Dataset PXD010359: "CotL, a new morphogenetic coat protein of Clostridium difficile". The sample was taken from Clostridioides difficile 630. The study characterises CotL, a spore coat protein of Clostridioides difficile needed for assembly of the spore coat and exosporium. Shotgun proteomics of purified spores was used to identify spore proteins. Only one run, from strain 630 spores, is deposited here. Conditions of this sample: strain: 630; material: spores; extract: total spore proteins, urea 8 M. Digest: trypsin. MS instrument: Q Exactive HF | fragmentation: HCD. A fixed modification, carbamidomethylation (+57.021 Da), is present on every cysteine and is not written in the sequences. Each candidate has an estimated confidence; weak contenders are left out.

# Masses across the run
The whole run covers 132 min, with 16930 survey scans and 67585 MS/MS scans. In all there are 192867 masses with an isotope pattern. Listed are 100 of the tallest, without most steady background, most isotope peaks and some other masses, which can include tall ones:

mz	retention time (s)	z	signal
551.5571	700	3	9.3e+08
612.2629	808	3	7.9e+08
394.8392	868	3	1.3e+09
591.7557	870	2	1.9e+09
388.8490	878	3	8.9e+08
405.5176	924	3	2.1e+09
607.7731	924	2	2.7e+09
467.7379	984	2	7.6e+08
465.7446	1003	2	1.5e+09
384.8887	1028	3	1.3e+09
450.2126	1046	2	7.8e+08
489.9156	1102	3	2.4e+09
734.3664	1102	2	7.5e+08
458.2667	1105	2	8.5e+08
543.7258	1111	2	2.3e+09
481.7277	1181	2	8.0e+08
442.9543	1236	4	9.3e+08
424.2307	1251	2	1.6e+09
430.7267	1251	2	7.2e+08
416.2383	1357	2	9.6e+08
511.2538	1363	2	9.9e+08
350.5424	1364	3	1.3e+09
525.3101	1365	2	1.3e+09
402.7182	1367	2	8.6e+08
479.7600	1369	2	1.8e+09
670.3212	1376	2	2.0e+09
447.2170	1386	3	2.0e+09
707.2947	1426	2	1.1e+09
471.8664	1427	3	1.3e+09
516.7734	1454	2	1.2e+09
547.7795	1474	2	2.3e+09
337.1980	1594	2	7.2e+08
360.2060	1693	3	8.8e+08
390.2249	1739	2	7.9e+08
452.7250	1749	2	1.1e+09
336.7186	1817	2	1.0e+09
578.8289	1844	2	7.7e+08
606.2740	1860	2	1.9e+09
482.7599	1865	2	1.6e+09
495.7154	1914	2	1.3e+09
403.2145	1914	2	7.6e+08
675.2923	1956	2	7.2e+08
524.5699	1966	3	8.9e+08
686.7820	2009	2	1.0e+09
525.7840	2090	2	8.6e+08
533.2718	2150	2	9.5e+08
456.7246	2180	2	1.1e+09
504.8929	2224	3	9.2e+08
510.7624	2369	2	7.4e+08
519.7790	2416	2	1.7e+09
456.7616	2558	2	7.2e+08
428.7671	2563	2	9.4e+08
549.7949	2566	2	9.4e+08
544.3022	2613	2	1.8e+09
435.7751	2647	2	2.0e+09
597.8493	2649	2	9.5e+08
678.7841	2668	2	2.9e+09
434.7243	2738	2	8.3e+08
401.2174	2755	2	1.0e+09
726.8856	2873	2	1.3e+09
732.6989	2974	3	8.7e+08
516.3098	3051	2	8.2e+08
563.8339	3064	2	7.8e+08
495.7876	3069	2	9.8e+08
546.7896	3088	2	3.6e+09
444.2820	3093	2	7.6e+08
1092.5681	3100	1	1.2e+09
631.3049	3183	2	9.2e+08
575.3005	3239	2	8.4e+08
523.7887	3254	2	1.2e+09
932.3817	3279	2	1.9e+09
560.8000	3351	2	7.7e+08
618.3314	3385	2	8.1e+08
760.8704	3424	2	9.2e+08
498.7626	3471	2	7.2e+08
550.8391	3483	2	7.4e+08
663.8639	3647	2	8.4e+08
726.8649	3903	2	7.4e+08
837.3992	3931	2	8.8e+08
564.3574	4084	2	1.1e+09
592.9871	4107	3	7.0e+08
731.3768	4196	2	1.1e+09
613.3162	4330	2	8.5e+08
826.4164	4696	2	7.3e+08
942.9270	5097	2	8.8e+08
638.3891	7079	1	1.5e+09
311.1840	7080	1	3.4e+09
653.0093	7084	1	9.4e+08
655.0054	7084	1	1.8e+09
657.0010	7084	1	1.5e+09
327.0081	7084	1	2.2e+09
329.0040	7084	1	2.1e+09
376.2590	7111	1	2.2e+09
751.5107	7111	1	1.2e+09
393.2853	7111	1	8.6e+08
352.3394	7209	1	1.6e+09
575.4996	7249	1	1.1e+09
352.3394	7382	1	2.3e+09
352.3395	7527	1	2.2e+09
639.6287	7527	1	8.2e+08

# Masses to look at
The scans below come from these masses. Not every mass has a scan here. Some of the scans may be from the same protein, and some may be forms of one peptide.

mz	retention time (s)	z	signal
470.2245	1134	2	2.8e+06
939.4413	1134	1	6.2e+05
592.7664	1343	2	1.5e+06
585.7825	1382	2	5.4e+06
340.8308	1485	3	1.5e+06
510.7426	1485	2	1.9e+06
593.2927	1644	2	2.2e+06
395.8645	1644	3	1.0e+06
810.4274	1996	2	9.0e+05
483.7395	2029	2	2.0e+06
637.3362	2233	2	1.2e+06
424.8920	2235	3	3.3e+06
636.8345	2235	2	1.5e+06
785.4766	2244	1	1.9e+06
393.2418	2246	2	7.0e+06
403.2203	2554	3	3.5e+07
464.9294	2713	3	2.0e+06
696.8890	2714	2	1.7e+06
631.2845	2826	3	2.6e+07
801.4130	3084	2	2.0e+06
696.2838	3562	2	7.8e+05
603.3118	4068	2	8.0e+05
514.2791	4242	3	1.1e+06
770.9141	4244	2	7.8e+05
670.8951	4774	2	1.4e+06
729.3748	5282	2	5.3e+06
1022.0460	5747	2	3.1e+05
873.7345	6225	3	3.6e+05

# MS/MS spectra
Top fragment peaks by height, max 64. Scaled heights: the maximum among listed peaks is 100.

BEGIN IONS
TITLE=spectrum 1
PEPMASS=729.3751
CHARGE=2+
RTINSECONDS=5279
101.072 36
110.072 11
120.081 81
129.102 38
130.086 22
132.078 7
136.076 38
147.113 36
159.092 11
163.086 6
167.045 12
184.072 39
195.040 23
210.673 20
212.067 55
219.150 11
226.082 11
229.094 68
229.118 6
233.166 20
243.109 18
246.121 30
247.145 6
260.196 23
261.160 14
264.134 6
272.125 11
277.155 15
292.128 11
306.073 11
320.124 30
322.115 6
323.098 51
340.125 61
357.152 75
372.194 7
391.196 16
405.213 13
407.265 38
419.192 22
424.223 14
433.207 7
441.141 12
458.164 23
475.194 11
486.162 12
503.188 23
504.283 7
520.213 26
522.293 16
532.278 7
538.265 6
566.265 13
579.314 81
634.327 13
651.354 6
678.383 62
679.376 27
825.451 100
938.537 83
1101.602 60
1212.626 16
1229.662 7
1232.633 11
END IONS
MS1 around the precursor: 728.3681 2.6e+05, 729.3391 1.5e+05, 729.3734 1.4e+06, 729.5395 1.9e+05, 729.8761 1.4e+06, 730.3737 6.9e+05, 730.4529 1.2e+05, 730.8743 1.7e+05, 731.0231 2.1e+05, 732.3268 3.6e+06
Hits:
* NNQYLFVGDFIK, probability 99%
Matched peaks: {"101.072": "imm Q", "120.081": "imm F", "129.102": "y1-H2O+", "130.086": "y1-NH3+", "136.076": "imm Y", "147.113": "y1+", "212.067": "b2-NH3+", "219.150": "int. FV-CO", "229.094": "b2+", "233.166": "int. LF-CO", "243.109": "int. NQ", "247.145": "int. FV", "260.196": "y2+", "261.160": "int. LF", "264.134": "int. QY-CO", "272.125": "int. VGD", "277.155": "int. YL", "292.128": "int. QY", "320.124": "int. GDF", "340.125": "b3-NH3+", "357.152": "b3+", "405.213": "int. QYL", "407.265": "y3+", "419.192": "int. FVGD", "424.223": "int. YLF", "433.207": "int. GDFI", "503.188": "b4-NH3+", "504.283": "y4-H2O+", "520.213": "b4+", "522.293": "y4+", "579.314": "y5+", "678.383": "y6+", "825.451": "y7+", "938.537": "y8+", "1101.602": "y9+", "1212.626": "y10-NH3+", "1229.662": "y10+"}

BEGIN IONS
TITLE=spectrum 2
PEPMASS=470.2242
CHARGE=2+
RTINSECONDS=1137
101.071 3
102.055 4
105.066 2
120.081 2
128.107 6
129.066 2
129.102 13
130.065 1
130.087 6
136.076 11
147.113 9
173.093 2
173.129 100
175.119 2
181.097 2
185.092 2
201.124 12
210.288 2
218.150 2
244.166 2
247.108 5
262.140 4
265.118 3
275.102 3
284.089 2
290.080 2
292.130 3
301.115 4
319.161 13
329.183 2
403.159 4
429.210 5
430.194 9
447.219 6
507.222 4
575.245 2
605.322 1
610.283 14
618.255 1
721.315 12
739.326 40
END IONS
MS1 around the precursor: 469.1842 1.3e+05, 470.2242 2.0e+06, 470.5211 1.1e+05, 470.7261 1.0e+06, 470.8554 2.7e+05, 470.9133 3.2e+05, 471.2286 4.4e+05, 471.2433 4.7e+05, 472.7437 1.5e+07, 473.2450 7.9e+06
Hits:
* SIEYQGDK, probability 99%
Matched peaks: {"101.071": "imm Q", "102.055": "imm E", "129.102": "y1-H2O+", "130.087": "y1-NH3+", "136.076": "imm Y", "147.113": "y1+", "173.129": "a2+", "201.124": "b2+", "262.140": "y2+", "292.130": "int. YQ", "301.115": "int. QGD", "319.161": "y3+", "429.210": "y4-H2O+", "430.194": "y4-NH3+", "447.219": "y4+", "610.283": "y5+", "721.315": "y6-H2O+", "739.326": "y6+"}

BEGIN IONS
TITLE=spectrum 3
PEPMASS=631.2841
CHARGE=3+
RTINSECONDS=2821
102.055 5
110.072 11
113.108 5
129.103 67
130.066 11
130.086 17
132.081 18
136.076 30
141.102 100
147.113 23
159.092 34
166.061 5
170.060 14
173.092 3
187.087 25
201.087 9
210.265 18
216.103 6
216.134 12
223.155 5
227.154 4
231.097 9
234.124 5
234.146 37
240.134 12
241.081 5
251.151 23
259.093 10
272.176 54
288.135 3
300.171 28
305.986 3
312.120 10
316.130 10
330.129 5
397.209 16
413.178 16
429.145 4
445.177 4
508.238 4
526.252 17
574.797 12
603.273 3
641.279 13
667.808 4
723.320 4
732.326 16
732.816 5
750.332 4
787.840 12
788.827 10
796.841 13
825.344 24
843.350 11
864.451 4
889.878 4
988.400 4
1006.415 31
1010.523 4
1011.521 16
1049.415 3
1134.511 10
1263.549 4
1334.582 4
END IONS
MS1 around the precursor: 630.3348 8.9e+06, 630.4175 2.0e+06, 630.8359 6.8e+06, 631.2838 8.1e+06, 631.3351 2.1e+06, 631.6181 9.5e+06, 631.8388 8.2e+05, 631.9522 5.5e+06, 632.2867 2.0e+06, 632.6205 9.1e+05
Hits: unknown

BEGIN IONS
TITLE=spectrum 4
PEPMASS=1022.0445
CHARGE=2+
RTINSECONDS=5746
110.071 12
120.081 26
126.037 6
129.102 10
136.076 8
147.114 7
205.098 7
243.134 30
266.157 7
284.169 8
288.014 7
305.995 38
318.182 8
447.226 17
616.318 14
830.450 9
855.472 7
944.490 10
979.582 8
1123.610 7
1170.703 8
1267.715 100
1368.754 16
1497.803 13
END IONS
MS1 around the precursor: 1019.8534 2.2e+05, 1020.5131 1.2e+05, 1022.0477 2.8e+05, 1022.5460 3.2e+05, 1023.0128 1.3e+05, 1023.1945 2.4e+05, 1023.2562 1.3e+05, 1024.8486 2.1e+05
Hits: no confident match

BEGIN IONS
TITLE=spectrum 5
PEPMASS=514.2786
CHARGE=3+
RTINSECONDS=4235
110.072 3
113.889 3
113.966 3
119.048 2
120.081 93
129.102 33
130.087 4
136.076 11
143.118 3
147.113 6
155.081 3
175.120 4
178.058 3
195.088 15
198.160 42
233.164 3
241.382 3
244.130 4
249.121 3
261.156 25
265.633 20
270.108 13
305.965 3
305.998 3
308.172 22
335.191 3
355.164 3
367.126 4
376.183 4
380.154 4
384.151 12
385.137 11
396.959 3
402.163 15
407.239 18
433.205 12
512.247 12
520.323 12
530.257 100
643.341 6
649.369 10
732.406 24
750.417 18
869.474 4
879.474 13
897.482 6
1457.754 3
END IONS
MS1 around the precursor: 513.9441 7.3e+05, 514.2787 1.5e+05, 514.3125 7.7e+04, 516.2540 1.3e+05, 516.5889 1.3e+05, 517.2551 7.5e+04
Hits:
* GHLVLETFIPGDNK with an M+1 precursor, probability 99%
Matched peaks: {"110.072": "imm H", "120.081": "imm F", "129.102": "y1-H2O+", "130.087": "y1-NH3+", "147.113": "y1+", "155.081": "int. PG", "195.088": "b2+", "244.130": "y2-NH3+", "249.121": "int. TF", "261.156": "y2+", "265.633": "y5++", "270.108": "int. PGD", "308.172": "b3+", "376.183": "y3+", "384.151": "int. PGDN", "407.239": "b4+", "433.205": "y4+", "512.247": "y5-H2O+", "520.323": "b5+", "530.257": "y5+", "643.341": "y6+", "649.369": "b6+", "732.406": "b7-H2O+", "750.417": "b7+", "879.474": "b8-H2O+", "897.482": "b8+"}

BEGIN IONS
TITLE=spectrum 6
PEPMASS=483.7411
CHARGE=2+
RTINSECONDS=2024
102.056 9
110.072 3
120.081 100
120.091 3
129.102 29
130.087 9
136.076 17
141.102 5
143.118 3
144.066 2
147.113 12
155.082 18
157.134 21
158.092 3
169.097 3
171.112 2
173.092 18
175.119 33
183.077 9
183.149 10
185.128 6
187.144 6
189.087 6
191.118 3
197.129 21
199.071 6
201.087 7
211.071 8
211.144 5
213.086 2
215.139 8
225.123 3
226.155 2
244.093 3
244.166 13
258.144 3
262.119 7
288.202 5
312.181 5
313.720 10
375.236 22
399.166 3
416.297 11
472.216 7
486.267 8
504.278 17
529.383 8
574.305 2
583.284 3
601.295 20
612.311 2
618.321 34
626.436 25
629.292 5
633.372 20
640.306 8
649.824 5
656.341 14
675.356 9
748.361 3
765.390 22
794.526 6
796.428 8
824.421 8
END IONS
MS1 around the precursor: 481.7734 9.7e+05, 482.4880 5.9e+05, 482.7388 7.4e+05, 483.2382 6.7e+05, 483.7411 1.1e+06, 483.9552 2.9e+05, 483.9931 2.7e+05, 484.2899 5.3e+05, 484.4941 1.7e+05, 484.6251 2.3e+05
Hits:
* EAFNESLR with an M+1 precursor, probability 99%
Matched peaks: {"102.056": "a1+", "120.081": "imm F", "158.092": "y1-NH3+", "173.092": "a2+", "175.119": "y1+", "183.077": "b2-H2O+", "201.087": "b2+", "244.093": "int. NE", "262.119": "int. FN", "288.202": "y2+", "375.236": "y3+", "486.267": "y4-H2O+", "504.278": "y4+", "601.295": "y5-NH3+", "618.321": "y5+", "748.361": "y6-NH3+", "765.390": "y6+"}

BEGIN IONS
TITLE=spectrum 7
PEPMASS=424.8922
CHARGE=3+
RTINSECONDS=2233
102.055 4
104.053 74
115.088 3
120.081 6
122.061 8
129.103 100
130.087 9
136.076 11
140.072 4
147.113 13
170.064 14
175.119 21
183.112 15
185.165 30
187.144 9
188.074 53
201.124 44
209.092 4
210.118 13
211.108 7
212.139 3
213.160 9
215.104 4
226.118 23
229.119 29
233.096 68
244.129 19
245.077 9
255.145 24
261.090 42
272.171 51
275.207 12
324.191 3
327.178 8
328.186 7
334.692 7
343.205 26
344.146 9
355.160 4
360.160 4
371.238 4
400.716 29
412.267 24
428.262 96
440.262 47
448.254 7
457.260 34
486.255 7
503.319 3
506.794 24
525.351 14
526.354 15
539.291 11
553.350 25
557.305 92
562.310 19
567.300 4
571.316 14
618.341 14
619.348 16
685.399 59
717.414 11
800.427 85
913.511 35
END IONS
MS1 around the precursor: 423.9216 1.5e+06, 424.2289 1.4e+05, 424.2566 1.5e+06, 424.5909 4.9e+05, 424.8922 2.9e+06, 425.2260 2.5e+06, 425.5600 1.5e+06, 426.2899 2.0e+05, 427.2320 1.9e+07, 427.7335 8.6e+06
Hits:
* MEVLDKEGVPR, probability 99%
Matched peaks: {"102.055": "imm E", "104.053": "imm M", "175.119": "y1+", "185.165": "int. VL-CO", "201.124": "int. EV-CO", "211.108": "int. EV-H2O", "213.160": "int. VL", "229.119": "int. EV", "233.096": "a2+", "244.129": "int. DK", "255.145": "y2-NH3+", "261.090": "b2+", "272.171": "y2+", "328.186": "int. VLD", "334.692": "y6-NH3++", "343.205": "y6++", "360.160": "b3+", "371.238": "y3+", "400.716": "y7++", "428.262": "y4+", "448.254": "y8-H2O++", "457.260": "y8++", "486.255": "int. LDKE", "506.794": "y9++", "539.291": "y5-H2O+", "557.305": "y5+", "562.310": "y10-H2O++", "571.316": "y10++", "685.399": "y6+", "800.427": "y7+", "913.511": "y8+"}

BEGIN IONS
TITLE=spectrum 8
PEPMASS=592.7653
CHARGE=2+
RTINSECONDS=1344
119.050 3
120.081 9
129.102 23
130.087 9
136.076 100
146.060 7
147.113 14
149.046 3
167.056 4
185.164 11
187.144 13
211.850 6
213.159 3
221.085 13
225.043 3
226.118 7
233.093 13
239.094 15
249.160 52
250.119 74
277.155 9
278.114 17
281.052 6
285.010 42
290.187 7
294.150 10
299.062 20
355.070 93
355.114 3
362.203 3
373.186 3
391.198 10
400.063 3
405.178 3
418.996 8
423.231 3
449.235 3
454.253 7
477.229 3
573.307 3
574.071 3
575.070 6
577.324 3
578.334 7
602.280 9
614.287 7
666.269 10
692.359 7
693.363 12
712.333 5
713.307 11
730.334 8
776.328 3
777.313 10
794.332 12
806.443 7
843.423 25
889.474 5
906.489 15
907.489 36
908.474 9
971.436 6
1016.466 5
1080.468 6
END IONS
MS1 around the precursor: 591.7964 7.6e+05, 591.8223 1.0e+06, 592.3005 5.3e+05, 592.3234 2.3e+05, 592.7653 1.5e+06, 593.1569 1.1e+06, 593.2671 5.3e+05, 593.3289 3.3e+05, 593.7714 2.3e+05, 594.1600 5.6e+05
Hits:
* NYLQNEEM[+15.9949]K, probability 75%
Matched peaks: {"129.102": "y1-H2O+", "130.087": "y1-NH3+", "136.076": "imm Y", "147.113": "y1+", "250.119": "a2+", "278.114": "b2+", "294.150": "y2+", "373.186": "b3-H2O+", "391.198": "b3+", "405.178": "y3-H2O+", "602.280": "y5-CH4SO+", "666.269": "y5+", "730.334": "y6-CH4SO+", "776.328": "y6-H2O+", "777.313": "y6-NH3+", "794.332": "y6+", "843.423": "y7-CH4SO+"}

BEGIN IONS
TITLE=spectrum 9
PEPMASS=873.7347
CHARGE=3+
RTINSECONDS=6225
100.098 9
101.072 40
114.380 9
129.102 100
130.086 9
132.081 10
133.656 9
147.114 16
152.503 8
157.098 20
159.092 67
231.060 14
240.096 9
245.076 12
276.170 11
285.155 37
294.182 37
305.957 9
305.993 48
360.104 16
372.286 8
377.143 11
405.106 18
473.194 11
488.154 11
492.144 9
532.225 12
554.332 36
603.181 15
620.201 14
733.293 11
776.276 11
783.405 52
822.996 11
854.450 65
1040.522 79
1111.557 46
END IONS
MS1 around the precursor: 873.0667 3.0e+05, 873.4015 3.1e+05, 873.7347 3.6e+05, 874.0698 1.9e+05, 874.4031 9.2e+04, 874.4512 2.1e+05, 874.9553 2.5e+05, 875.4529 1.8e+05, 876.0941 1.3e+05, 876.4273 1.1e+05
Hits: no peptide assigned

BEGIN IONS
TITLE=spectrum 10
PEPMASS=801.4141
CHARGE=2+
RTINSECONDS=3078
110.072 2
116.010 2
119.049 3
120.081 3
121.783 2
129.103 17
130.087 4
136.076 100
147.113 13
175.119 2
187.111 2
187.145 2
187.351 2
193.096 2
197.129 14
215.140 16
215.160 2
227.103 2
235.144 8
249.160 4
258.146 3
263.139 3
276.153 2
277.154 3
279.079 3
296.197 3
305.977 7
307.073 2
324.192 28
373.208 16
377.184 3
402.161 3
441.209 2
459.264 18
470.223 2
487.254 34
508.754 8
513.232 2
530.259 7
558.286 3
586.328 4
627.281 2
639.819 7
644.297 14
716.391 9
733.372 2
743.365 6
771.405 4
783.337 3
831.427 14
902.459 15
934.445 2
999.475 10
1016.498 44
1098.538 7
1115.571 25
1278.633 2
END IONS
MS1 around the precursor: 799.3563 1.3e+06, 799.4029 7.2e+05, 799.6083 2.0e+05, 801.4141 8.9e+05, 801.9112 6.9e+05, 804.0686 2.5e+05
Hits:
* [-17.0265]-QVLYVNADTKNPEK, probability 99%
Matched peaks: {"129.103": "y1-H2O+", "130.087": "y1-NH3+", "136.076": "imm Y", "147.113": "y1+", "193.096": "b2-H2O+", "227.103": "int. PE", "235.144": "int. YV-CO", "249.160": "int. LY-CO", "258.146": "y2-H2O+", "263.139": "int. YV", "276.153": "y2+", "277.154": "int. LY", "296.197": "a3+", "324.192": "b3+", "373.208": "y3+", "377.184": "int. YVN", "402.161": "int. NADT", "470.223": "b4-NH3+", "487.254": "b4+", "508.754": "y9++", "558.286": "b10++", "586.328": "b5+", "639.819": "y11++", "716.391": "y6+", "771.405": "b7+", "831.427": "y7+", "902.459": "y8+", "999.475": "y9-NH3+", "1016.498": "y9+", "1098.538": "b10-NH3+", "1115.571": "b10+", "1278.633": "y11+"}

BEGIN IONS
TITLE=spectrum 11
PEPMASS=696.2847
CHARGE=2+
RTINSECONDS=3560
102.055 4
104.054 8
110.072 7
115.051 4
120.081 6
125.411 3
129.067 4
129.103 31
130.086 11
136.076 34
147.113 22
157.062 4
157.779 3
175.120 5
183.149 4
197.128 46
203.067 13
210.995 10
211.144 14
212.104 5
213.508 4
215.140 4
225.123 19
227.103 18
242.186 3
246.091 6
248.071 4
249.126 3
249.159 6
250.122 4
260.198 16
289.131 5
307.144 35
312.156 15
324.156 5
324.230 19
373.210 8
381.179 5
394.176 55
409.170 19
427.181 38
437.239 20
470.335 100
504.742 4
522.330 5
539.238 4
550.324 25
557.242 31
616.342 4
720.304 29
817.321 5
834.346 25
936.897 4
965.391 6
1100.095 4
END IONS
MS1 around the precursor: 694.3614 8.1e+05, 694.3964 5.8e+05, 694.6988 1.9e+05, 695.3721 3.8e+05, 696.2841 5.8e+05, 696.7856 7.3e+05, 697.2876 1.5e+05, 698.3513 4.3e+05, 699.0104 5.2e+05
Hits:
* [-17.0265]-QISDMNYYSCK, probability 99%
Matched peaks: {"104.054": "imm M", "129.103": "y1-H2O+", "130.086": "y1-NH3+", "136.076": "imm Y", "147.113": "y1+", "197.128": "a2+", "203.067": "int. SD", "225.123": "b2+", "246.091": "int. MN", "248.071": "int. SC", "289.131": "y2-H2O+", "307.144": "y2+", "312.156": "b3+", "394.176": "y3+", "409.170": "b4-H2O+", "427.181": "b4+", "557.242": "y4+", "720.304": "y5+", "817.321": "b7-H2O+", "834.346": "y6+", "965.391": "y7+"}

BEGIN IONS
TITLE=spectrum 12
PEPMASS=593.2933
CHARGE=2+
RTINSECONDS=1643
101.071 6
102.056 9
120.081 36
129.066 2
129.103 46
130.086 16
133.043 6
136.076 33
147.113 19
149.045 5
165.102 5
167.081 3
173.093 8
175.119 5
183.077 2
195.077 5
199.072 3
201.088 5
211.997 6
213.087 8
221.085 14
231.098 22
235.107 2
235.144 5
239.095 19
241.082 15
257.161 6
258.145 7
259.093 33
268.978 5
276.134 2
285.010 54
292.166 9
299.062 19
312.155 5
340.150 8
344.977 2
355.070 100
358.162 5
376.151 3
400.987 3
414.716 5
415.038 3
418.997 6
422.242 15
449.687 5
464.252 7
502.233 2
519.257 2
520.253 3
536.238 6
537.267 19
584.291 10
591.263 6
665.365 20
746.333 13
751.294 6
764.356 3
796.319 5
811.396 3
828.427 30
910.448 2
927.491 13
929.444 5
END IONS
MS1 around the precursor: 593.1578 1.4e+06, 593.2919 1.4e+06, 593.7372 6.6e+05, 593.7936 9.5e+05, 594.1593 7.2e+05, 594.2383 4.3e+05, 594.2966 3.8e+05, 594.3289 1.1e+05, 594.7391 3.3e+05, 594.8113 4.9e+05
Hits:
* EEVYKDFQK, probability 99%
Matched peaks: {"101.071": "imm Q", "102.056": "a1+", "120.081": "imm F", "129.103": "y1-H2O+", "130.086": "y1-NH3+", "136.076": "imm Y", "147.113": "y1+", "231.098": "a2+", "241.082": "b2-H2O+", "257.161": "y2-H2O+", "258.145": "y2-NH3+", "259.093": "b2+", "276.134": "int. FQ", "292.166": "int. YK", "340.150": "b3-H2O+", "358.162": "b3+", "414.716": "y6++", "422.242": "y3+", "464.252": "y7++", "519.257": "y4-H2O+", "520.253": "y8-NH3++", "537.267": "y4+", "584.291": "parent-H2O++", "665.365": "y5+", "746.333": "b6-H2O+", "764.356": "b6+", "811.396": "y6-NH3+", "828.427": "y6+", "927.491": "y7+"}

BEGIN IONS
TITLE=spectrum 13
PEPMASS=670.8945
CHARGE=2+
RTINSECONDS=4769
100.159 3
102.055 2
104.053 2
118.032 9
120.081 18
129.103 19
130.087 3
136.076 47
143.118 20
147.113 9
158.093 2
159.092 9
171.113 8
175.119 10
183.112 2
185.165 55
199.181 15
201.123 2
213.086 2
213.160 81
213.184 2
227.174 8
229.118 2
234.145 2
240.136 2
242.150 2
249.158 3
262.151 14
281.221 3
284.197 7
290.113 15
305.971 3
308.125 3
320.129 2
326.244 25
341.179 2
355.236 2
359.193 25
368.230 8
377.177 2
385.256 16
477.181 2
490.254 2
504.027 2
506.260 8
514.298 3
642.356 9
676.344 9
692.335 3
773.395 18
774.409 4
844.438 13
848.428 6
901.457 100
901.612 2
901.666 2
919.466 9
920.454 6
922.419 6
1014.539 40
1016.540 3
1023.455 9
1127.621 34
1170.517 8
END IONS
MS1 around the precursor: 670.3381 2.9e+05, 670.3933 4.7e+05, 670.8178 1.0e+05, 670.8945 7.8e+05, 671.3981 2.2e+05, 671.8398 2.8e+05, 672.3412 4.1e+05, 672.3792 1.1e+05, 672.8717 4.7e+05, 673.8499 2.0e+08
Hits:
* IVLLGAMQEPIR with an M+1 precursor, probability 99%
Matched peaks: {"102.055": "imm E", "104.053": "imm M", "143.118": "int. LG-CO", "158.093": "y1-NH3+", "171.113": "int. LG", "175.119": "y1+", "185.165": "a2+", "199.181": "int. LL-CO", "213.160": "b2+", "227.174": "int. LL", "242.150": "int. LGA", "284.197": "int. LLG", "326.244": "b3+", "355.236": "int. LLGA", "368.230": "y3-NH3+", "385.256": "y3+", "514.298": "y4+", "642.356": "y5+", "773.395": "y6+", "844.438": "y7+", "901.457": "y8+", "1014.539": "y9+", "1127.621": "y10+"}

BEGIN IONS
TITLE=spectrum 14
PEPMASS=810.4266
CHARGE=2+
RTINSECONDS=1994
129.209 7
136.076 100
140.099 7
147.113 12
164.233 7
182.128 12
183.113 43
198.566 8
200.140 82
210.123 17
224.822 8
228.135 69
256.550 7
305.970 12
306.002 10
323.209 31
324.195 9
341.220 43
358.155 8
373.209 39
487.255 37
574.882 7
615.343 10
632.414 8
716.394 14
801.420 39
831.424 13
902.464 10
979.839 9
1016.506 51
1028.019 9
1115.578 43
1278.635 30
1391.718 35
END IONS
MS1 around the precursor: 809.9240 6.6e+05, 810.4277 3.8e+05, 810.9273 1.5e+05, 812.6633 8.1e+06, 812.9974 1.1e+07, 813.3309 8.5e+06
Hits:
* QVLYVNADTKNPEK with an M+1 precursor, probability 99%
Matched peaks: {"136.076": "imm Y", "147.113": "y1+", "200.140": "a2+", "210.123": "b2-H2O+", "228.135": "b2+", "323.209": "b3-H2O+", "324.195": "b3-NH3+", "341.220": "b3+", "373.209": "y3+", "487.255": "y4+", "615.343": "y5+", "716.394": "y6+", "801.420": "parent-NH3++", "831.424": "y7+", "902.464": "y8+", "1016.506": "y9+", "1115.578": "y10+", "1278.635": "y11+", "1391.718": "y12+"}

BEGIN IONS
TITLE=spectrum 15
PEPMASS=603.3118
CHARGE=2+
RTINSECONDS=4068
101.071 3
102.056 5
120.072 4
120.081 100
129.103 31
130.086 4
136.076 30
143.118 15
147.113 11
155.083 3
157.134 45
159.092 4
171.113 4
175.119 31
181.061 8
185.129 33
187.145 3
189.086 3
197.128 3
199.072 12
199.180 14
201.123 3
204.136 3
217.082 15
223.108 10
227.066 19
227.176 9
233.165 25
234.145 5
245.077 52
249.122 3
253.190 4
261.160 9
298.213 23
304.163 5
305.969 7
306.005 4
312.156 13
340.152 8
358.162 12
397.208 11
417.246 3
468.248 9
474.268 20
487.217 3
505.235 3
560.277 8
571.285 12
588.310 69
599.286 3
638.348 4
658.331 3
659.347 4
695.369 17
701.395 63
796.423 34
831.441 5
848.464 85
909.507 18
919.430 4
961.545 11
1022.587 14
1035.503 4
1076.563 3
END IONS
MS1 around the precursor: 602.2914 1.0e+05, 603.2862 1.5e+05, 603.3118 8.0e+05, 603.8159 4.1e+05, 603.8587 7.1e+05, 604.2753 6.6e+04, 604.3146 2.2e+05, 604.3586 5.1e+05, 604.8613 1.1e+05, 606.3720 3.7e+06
Hits:
* EDIFLNGIER, probability 99%
Matched peaks: {"102.056": "a1+", "120.081": "imm F", "143.118": "int. GI-CO", "171.113": "int. GI", "175.119": "y1+", "217.082": "a2+", "227.066": "b2-H2O+", "233.165": "int. IF-CO", "245.077": "b2+", "261.160": "int. IF", "304.163": "y2+", "340.152": "b3-H2O+", "358.162": "b3+", "417.246": "y3+", "474.268": "y4+", "487.217": "b4-H2O+", "505.235": "b4+", "571.285": "y5-NH3+", "588.310": "y5+", "701.395": "y6+", "831.441": "y7-NH3+", "848.464": "y7+", "961.545": "y8+", "1076.563": "y9+"}
Probable co-eluting peptide: AILLTGGIAYSK/2 at m/z 603.86, with y1+ 147.113, b2+ 185.129, y2+ 234.145, b3+ 298.213, y3+ 397.208, y4+ 468.248, y6+ 638.348, y7+ 695.369, y8+ 796.423, y9+ 909.507, y10+ 1022.587

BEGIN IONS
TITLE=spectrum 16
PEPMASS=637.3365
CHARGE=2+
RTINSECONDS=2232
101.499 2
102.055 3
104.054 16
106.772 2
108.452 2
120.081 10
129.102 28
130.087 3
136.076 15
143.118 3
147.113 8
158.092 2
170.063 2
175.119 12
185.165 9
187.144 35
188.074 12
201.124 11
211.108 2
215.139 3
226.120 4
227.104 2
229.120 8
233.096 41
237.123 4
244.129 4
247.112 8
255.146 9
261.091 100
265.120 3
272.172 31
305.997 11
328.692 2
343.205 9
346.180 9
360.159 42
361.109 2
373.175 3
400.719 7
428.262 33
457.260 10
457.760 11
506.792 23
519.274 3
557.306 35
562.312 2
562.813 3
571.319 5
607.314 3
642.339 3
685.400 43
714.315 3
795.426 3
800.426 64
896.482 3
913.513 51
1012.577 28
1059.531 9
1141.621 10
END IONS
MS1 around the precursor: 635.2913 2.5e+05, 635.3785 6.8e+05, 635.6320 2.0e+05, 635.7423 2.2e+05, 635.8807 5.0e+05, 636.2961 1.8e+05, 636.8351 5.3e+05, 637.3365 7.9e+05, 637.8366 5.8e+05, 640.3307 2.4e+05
Hits:
* MEVLDKEGVPR with an M+1 precursor, probability 99%
Matched peaks: {"102.055": "imm E", "104.054": "imm M", "158.092": "y1-NH3+", "175.119": "y1+", "201.124": "int. EV-CO", "211.108": "int. EV-H2O", "229.120": "int. EV", "233.096": "a2+", "244.129": "int. DK", "255.146": "y2-NH3+", "261.091": "b2+", "272.172": "y2+", "343.205": "y6++", "360.159": "b3+", "373.175": "int. DKE", "400.719": "y7++", "428.262": "y4+", "457.260": "y8++", "457.760": "y8++ 13C", "506.792": "y9++", "557.306": "y5+", "562.312": "y10-H2O++", "562.813": "y10-H2O++ 13C", "571.319": "y10++", "685.400": "y6+", "800.426": "y7+", "896.482": "y8-NH3+", "913.513": "y8+", "1012.577": "y9+", "1141.621": "y10+"}

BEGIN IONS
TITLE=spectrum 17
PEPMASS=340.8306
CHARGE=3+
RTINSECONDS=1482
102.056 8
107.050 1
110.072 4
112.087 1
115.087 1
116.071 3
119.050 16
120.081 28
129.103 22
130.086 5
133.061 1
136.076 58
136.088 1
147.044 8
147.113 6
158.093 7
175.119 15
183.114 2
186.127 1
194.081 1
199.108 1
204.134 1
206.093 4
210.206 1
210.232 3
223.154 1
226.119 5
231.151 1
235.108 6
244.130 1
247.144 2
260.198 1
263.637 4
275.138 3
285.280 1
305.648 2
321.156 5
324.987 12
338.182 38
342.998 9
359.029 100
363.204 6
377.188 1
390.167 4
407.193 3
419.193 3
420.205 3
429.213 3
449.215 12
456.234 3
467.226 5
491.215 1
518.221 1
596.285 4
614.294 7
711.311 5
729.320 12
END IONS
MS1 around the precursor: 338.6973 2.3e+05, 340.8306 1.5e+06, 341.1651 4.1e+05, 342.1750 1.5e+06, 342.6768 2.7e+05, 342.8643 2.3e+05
Hits:
* YKDFEYR, probability 99%
Matched peaks: {"102.056": "imm E", "112.087": "imm R-NH3", "120.081": "imm F", "136.076": "imm Y", "158.093": "y1-NH3+", "175.119": "y1+", "244.130": "int. KD", "275.138": "b2-NH3+", "321.156": "y2-NH3+", "338.182": "y2+", "390.167": "b3-NH3+", "407.193": "b3+", "420.205": "y6-H2O++", "429.213": "y6++", "449.215": "y3-H2O+", "467.226": "y3+", "596.285": "y4-H2O+", "614.294": "y4+", "711.311": "y5-H2O+", "729.320": "y5+"}

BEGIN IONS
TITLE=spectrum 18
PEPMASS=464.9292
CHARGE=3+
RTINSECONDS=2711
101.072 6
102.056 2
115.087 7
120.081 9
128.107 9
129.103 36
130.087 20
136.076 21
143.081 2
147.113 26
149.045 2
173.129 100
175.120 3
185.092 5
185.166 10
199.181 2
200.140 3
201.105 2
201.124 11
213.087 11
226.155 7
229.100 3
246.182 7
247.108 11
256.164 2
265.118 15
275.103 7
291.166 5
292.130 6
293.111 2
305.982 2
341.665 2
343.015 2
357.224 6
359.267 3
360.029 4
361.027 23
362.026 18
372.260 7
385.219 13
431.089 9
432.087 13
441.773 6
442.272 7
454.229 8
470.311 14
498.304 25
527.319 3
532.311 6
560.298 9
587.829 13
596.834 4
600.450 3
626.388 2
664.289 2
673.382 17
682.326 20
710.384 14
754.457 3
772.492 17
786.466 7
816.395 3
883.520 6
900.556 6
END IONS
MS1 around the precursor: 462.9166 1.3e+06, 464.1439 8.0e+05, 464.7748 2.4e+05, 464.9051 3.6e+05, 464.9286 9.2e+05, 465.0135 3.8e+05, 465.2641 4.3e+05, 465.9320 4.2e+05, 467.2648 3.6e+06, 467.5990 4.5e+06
Relative to scan 2, the neutral mass is about 453.33 Da heavier. The peaks in common include scan 2's b2+ and y1+. Shifted by that mass: that scan's y3+ to 772.492 (y7+ here), y4+ to 900.556 (y8+ here).
Hits:
* SIEYQGDKILVK, probability 99%
Matched peaks: {"101.072": "imm Q", "102.056": "imm E", "129.103": "y1-H2O+", "130.087": "y1-NH3+", "136.076": "imm Y", "147.113": "y1+", "173.129": "a2+", "201.124": "b2+", "246.182": "y2+", "359.267": "y3+", "441.773": "y8-H2O++", "442.272": "y8-NH3++", "532.311": "y9++", "587.829": "y10-H2O++", "596.834": "y10++", "600.450": "y5+", "772.492": "y7+", "883.520": "y8-NH3+", "900.556": "y8+"}

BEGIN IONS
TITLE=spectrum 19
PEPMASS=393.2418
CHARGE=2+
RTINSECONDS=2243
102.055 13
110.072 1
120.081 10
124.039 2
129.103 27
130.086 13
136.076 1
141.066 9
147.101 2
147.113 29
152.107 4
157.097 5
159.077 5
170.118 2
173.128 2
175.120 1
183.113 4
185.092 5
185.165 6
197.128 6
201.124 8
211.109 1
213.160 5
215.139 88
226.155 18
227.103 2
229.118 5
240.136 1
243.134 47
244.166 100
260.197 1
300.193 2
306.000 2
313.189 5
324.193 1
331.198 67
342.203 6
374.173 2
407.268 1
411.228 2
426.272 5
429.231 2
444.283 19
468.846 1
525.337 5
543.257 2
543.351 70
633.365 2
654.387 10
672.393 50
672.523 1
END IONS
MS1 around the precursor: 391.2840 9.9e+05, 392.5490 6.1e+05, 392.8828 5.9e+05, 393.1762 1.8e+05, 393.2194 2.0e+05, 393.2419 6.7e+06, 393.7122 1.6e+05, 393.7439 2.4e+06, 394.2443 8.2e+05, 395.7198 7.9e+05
Hits:
* LEVISPK, probability 98%
Matched peaks: {"102.055": "imm E", "129.103": "y1-H2O+", "130.086": "y1-NH3+", "147.113": "y1+", "157.097": "int. SP-CO", "173.128": "int. IS-CO", "183.113": "int. IS-H2O", "185.092": "int. SP", "185.165": "int. VI-CO", "201.124": "int. IS", "211.109": "int. EV-H2O", "213.160": "int. VI", "215.139": "a2+", "226.155": "y2-H2O+", "229.118": "int. EV", "243.134": "b2+", "244.166": "y2+", "300.193": "int. VIS", "313.189": "y3-H2O+", "324.193": "b3-H2O+", "331.198": "y3+", "342.203": "b3+", "426.272": "y4-H2O+", "444.283": "y4+", "525.337": "y5-H2O+", "543.351": "y5+", "654.387": "y6-H2O+", "672.393": "y6+"}

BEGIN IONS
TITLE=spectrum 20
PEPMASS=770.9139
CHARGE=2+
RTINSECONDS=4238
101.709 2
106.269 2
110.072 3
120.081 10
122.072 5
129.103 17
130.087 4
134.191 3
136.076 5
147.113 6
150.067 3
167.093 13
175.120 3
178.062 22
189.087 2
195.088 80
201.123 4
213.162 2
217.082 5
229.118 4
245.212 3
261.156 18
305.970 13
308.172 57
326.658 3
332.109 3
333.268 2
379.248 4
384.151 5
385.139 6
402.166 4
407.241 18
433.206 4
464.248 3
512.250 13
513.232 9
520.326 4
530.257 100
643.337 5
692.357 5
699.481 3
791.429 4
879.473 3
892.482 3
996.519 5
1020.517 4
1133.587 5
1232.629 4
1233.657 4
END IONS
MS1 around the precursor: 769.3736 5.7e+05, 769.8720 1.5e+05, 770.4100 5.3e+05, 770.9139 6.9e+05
Hits:
* GHLVLETFIPGDNK with an M+1 precursor, probability 99%
Matched peaks: {"110.072": "imm H", "120.081": "imm F", "129.103": "y1-H2O+", "130.087": "y1-NH3+", "147.113": "y1+", "167.093": "a2+", "195.088": "b2+", "213.162": "int. LV", "261.156": "y2+", "308.172": "b3+", "379.248": "a4+", "384.151": "int. PGDN", "407.241": "b4+", "433.206": "y4+", "512.250": "y5-H2O+", "513.232": "y5-NH3+", "520.326": "b5+", "530.257": "y5+", "643.337": "y6+", "879.473": "b8-H2O+", "1133.587": "y10+"}

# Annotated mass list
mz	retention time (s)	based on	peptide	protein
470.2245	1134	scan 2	SIEYQGDK	Lipoprotein (Q180W3)
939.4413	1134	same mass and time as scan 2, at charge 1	SIEYQGDK	Lipoprotein (Q180W3)
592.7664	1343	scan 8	NYLQNEEM[+15.9949]K (uncertain)	Lipoprotein (Q180W3), if the peptide is right
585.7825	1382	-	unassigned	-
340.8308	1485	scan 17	YKDFEYR	Lipoprotein (Q180W3)
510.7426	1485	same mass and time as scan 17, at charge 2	YKDFEYR	Lipoprotein (Q180W3)
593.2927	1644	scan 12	EEVYKDFQK	Lipoprotein (Q180W3)
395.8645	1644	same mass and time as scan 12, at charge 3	EEVYKDFQK	Lipoprotein (Q180W3)
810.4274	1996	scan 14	QVLYVNADTKNPEK with an M+1 precursor	Lipoprotein (Q180W3)
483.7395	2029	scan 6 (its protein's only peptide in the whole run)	EAFNESLR with an M+1 precursor	DUF488 domain-containing protein (Q181L6) (rests on one peptide)
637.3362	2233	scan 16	MEVLDKEGVPR with an M+1 precursor	Lipoprotein (Q180W3)
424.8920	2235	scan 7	MEVLDKEGVPR	Lipoprotein (Q180W3)
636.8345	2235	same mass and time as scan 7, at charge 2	MEVLDKEGVPR	Lipoprotein (Q180W3)
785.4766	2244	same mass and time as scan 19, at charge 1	LEVISPK	Lipoprotein (Q180W3)
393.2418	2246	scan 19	LEVISPK	Lipoprotein (Q180W3)
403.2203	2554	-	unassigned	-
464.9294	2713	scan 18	SIEYQGDKILVK	Lipoprotein (Q180W3)
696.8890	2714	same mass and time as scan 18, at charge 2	SIEYQGDKILVK	Lipoprotein (Q180W3)
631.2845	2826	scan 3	unassigned	-
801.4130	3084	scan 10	[-17.0265]-QVLYVNADTKNPEK	Lipoprotein (Q180W3)
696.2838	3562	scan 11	[-17.0265]-QISDMNYYSCK	Lipoprotein (Q180W3)
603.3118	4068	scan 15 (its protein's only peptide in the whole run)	EDIFLNGIER	DUF488 domain-containing protein (Q181L6) (rests on one peptide)
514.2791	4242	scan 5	GHLVLETFIPGDNK with an M+1 precursor	Lipoprotein (Q180W3)
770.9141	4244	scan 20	GHLVLETFIPGDNK with an M+1 precursor	Lipoprotein (Q180W3)
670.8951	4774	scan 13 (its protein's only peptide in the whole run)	IVLLGAMQEPIR with an M+1 precursor	DUF488 domain-containing protein (Q181L6) (rests on one peptide)
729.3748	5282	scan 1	NNQYLFVGDFIK	Lipoprotein (Q180W3)
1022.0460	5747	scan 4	unassigned	-
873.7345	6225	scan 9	unassigned	-

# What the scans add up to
- Scans 1, 2, 5, 7, 10, 11, 12, 14, 16, 17, 18, 19 and 20: 10 peptides of Lipoprotein (CD630_34640, Q180W3). These scans cover residues 30-49, 77-83, 89-100, 116-127, 142-155, 160-184 and 189-195 of its 196 residues. Scan 8 may belong here too.
- Scans 6, 13 and 15: 3 peptides of DUF488 domain-containing protein (CD630_36140, Q181L6). These scans cover residues 46-53, 90-99 and 110-121 of its 205 residues.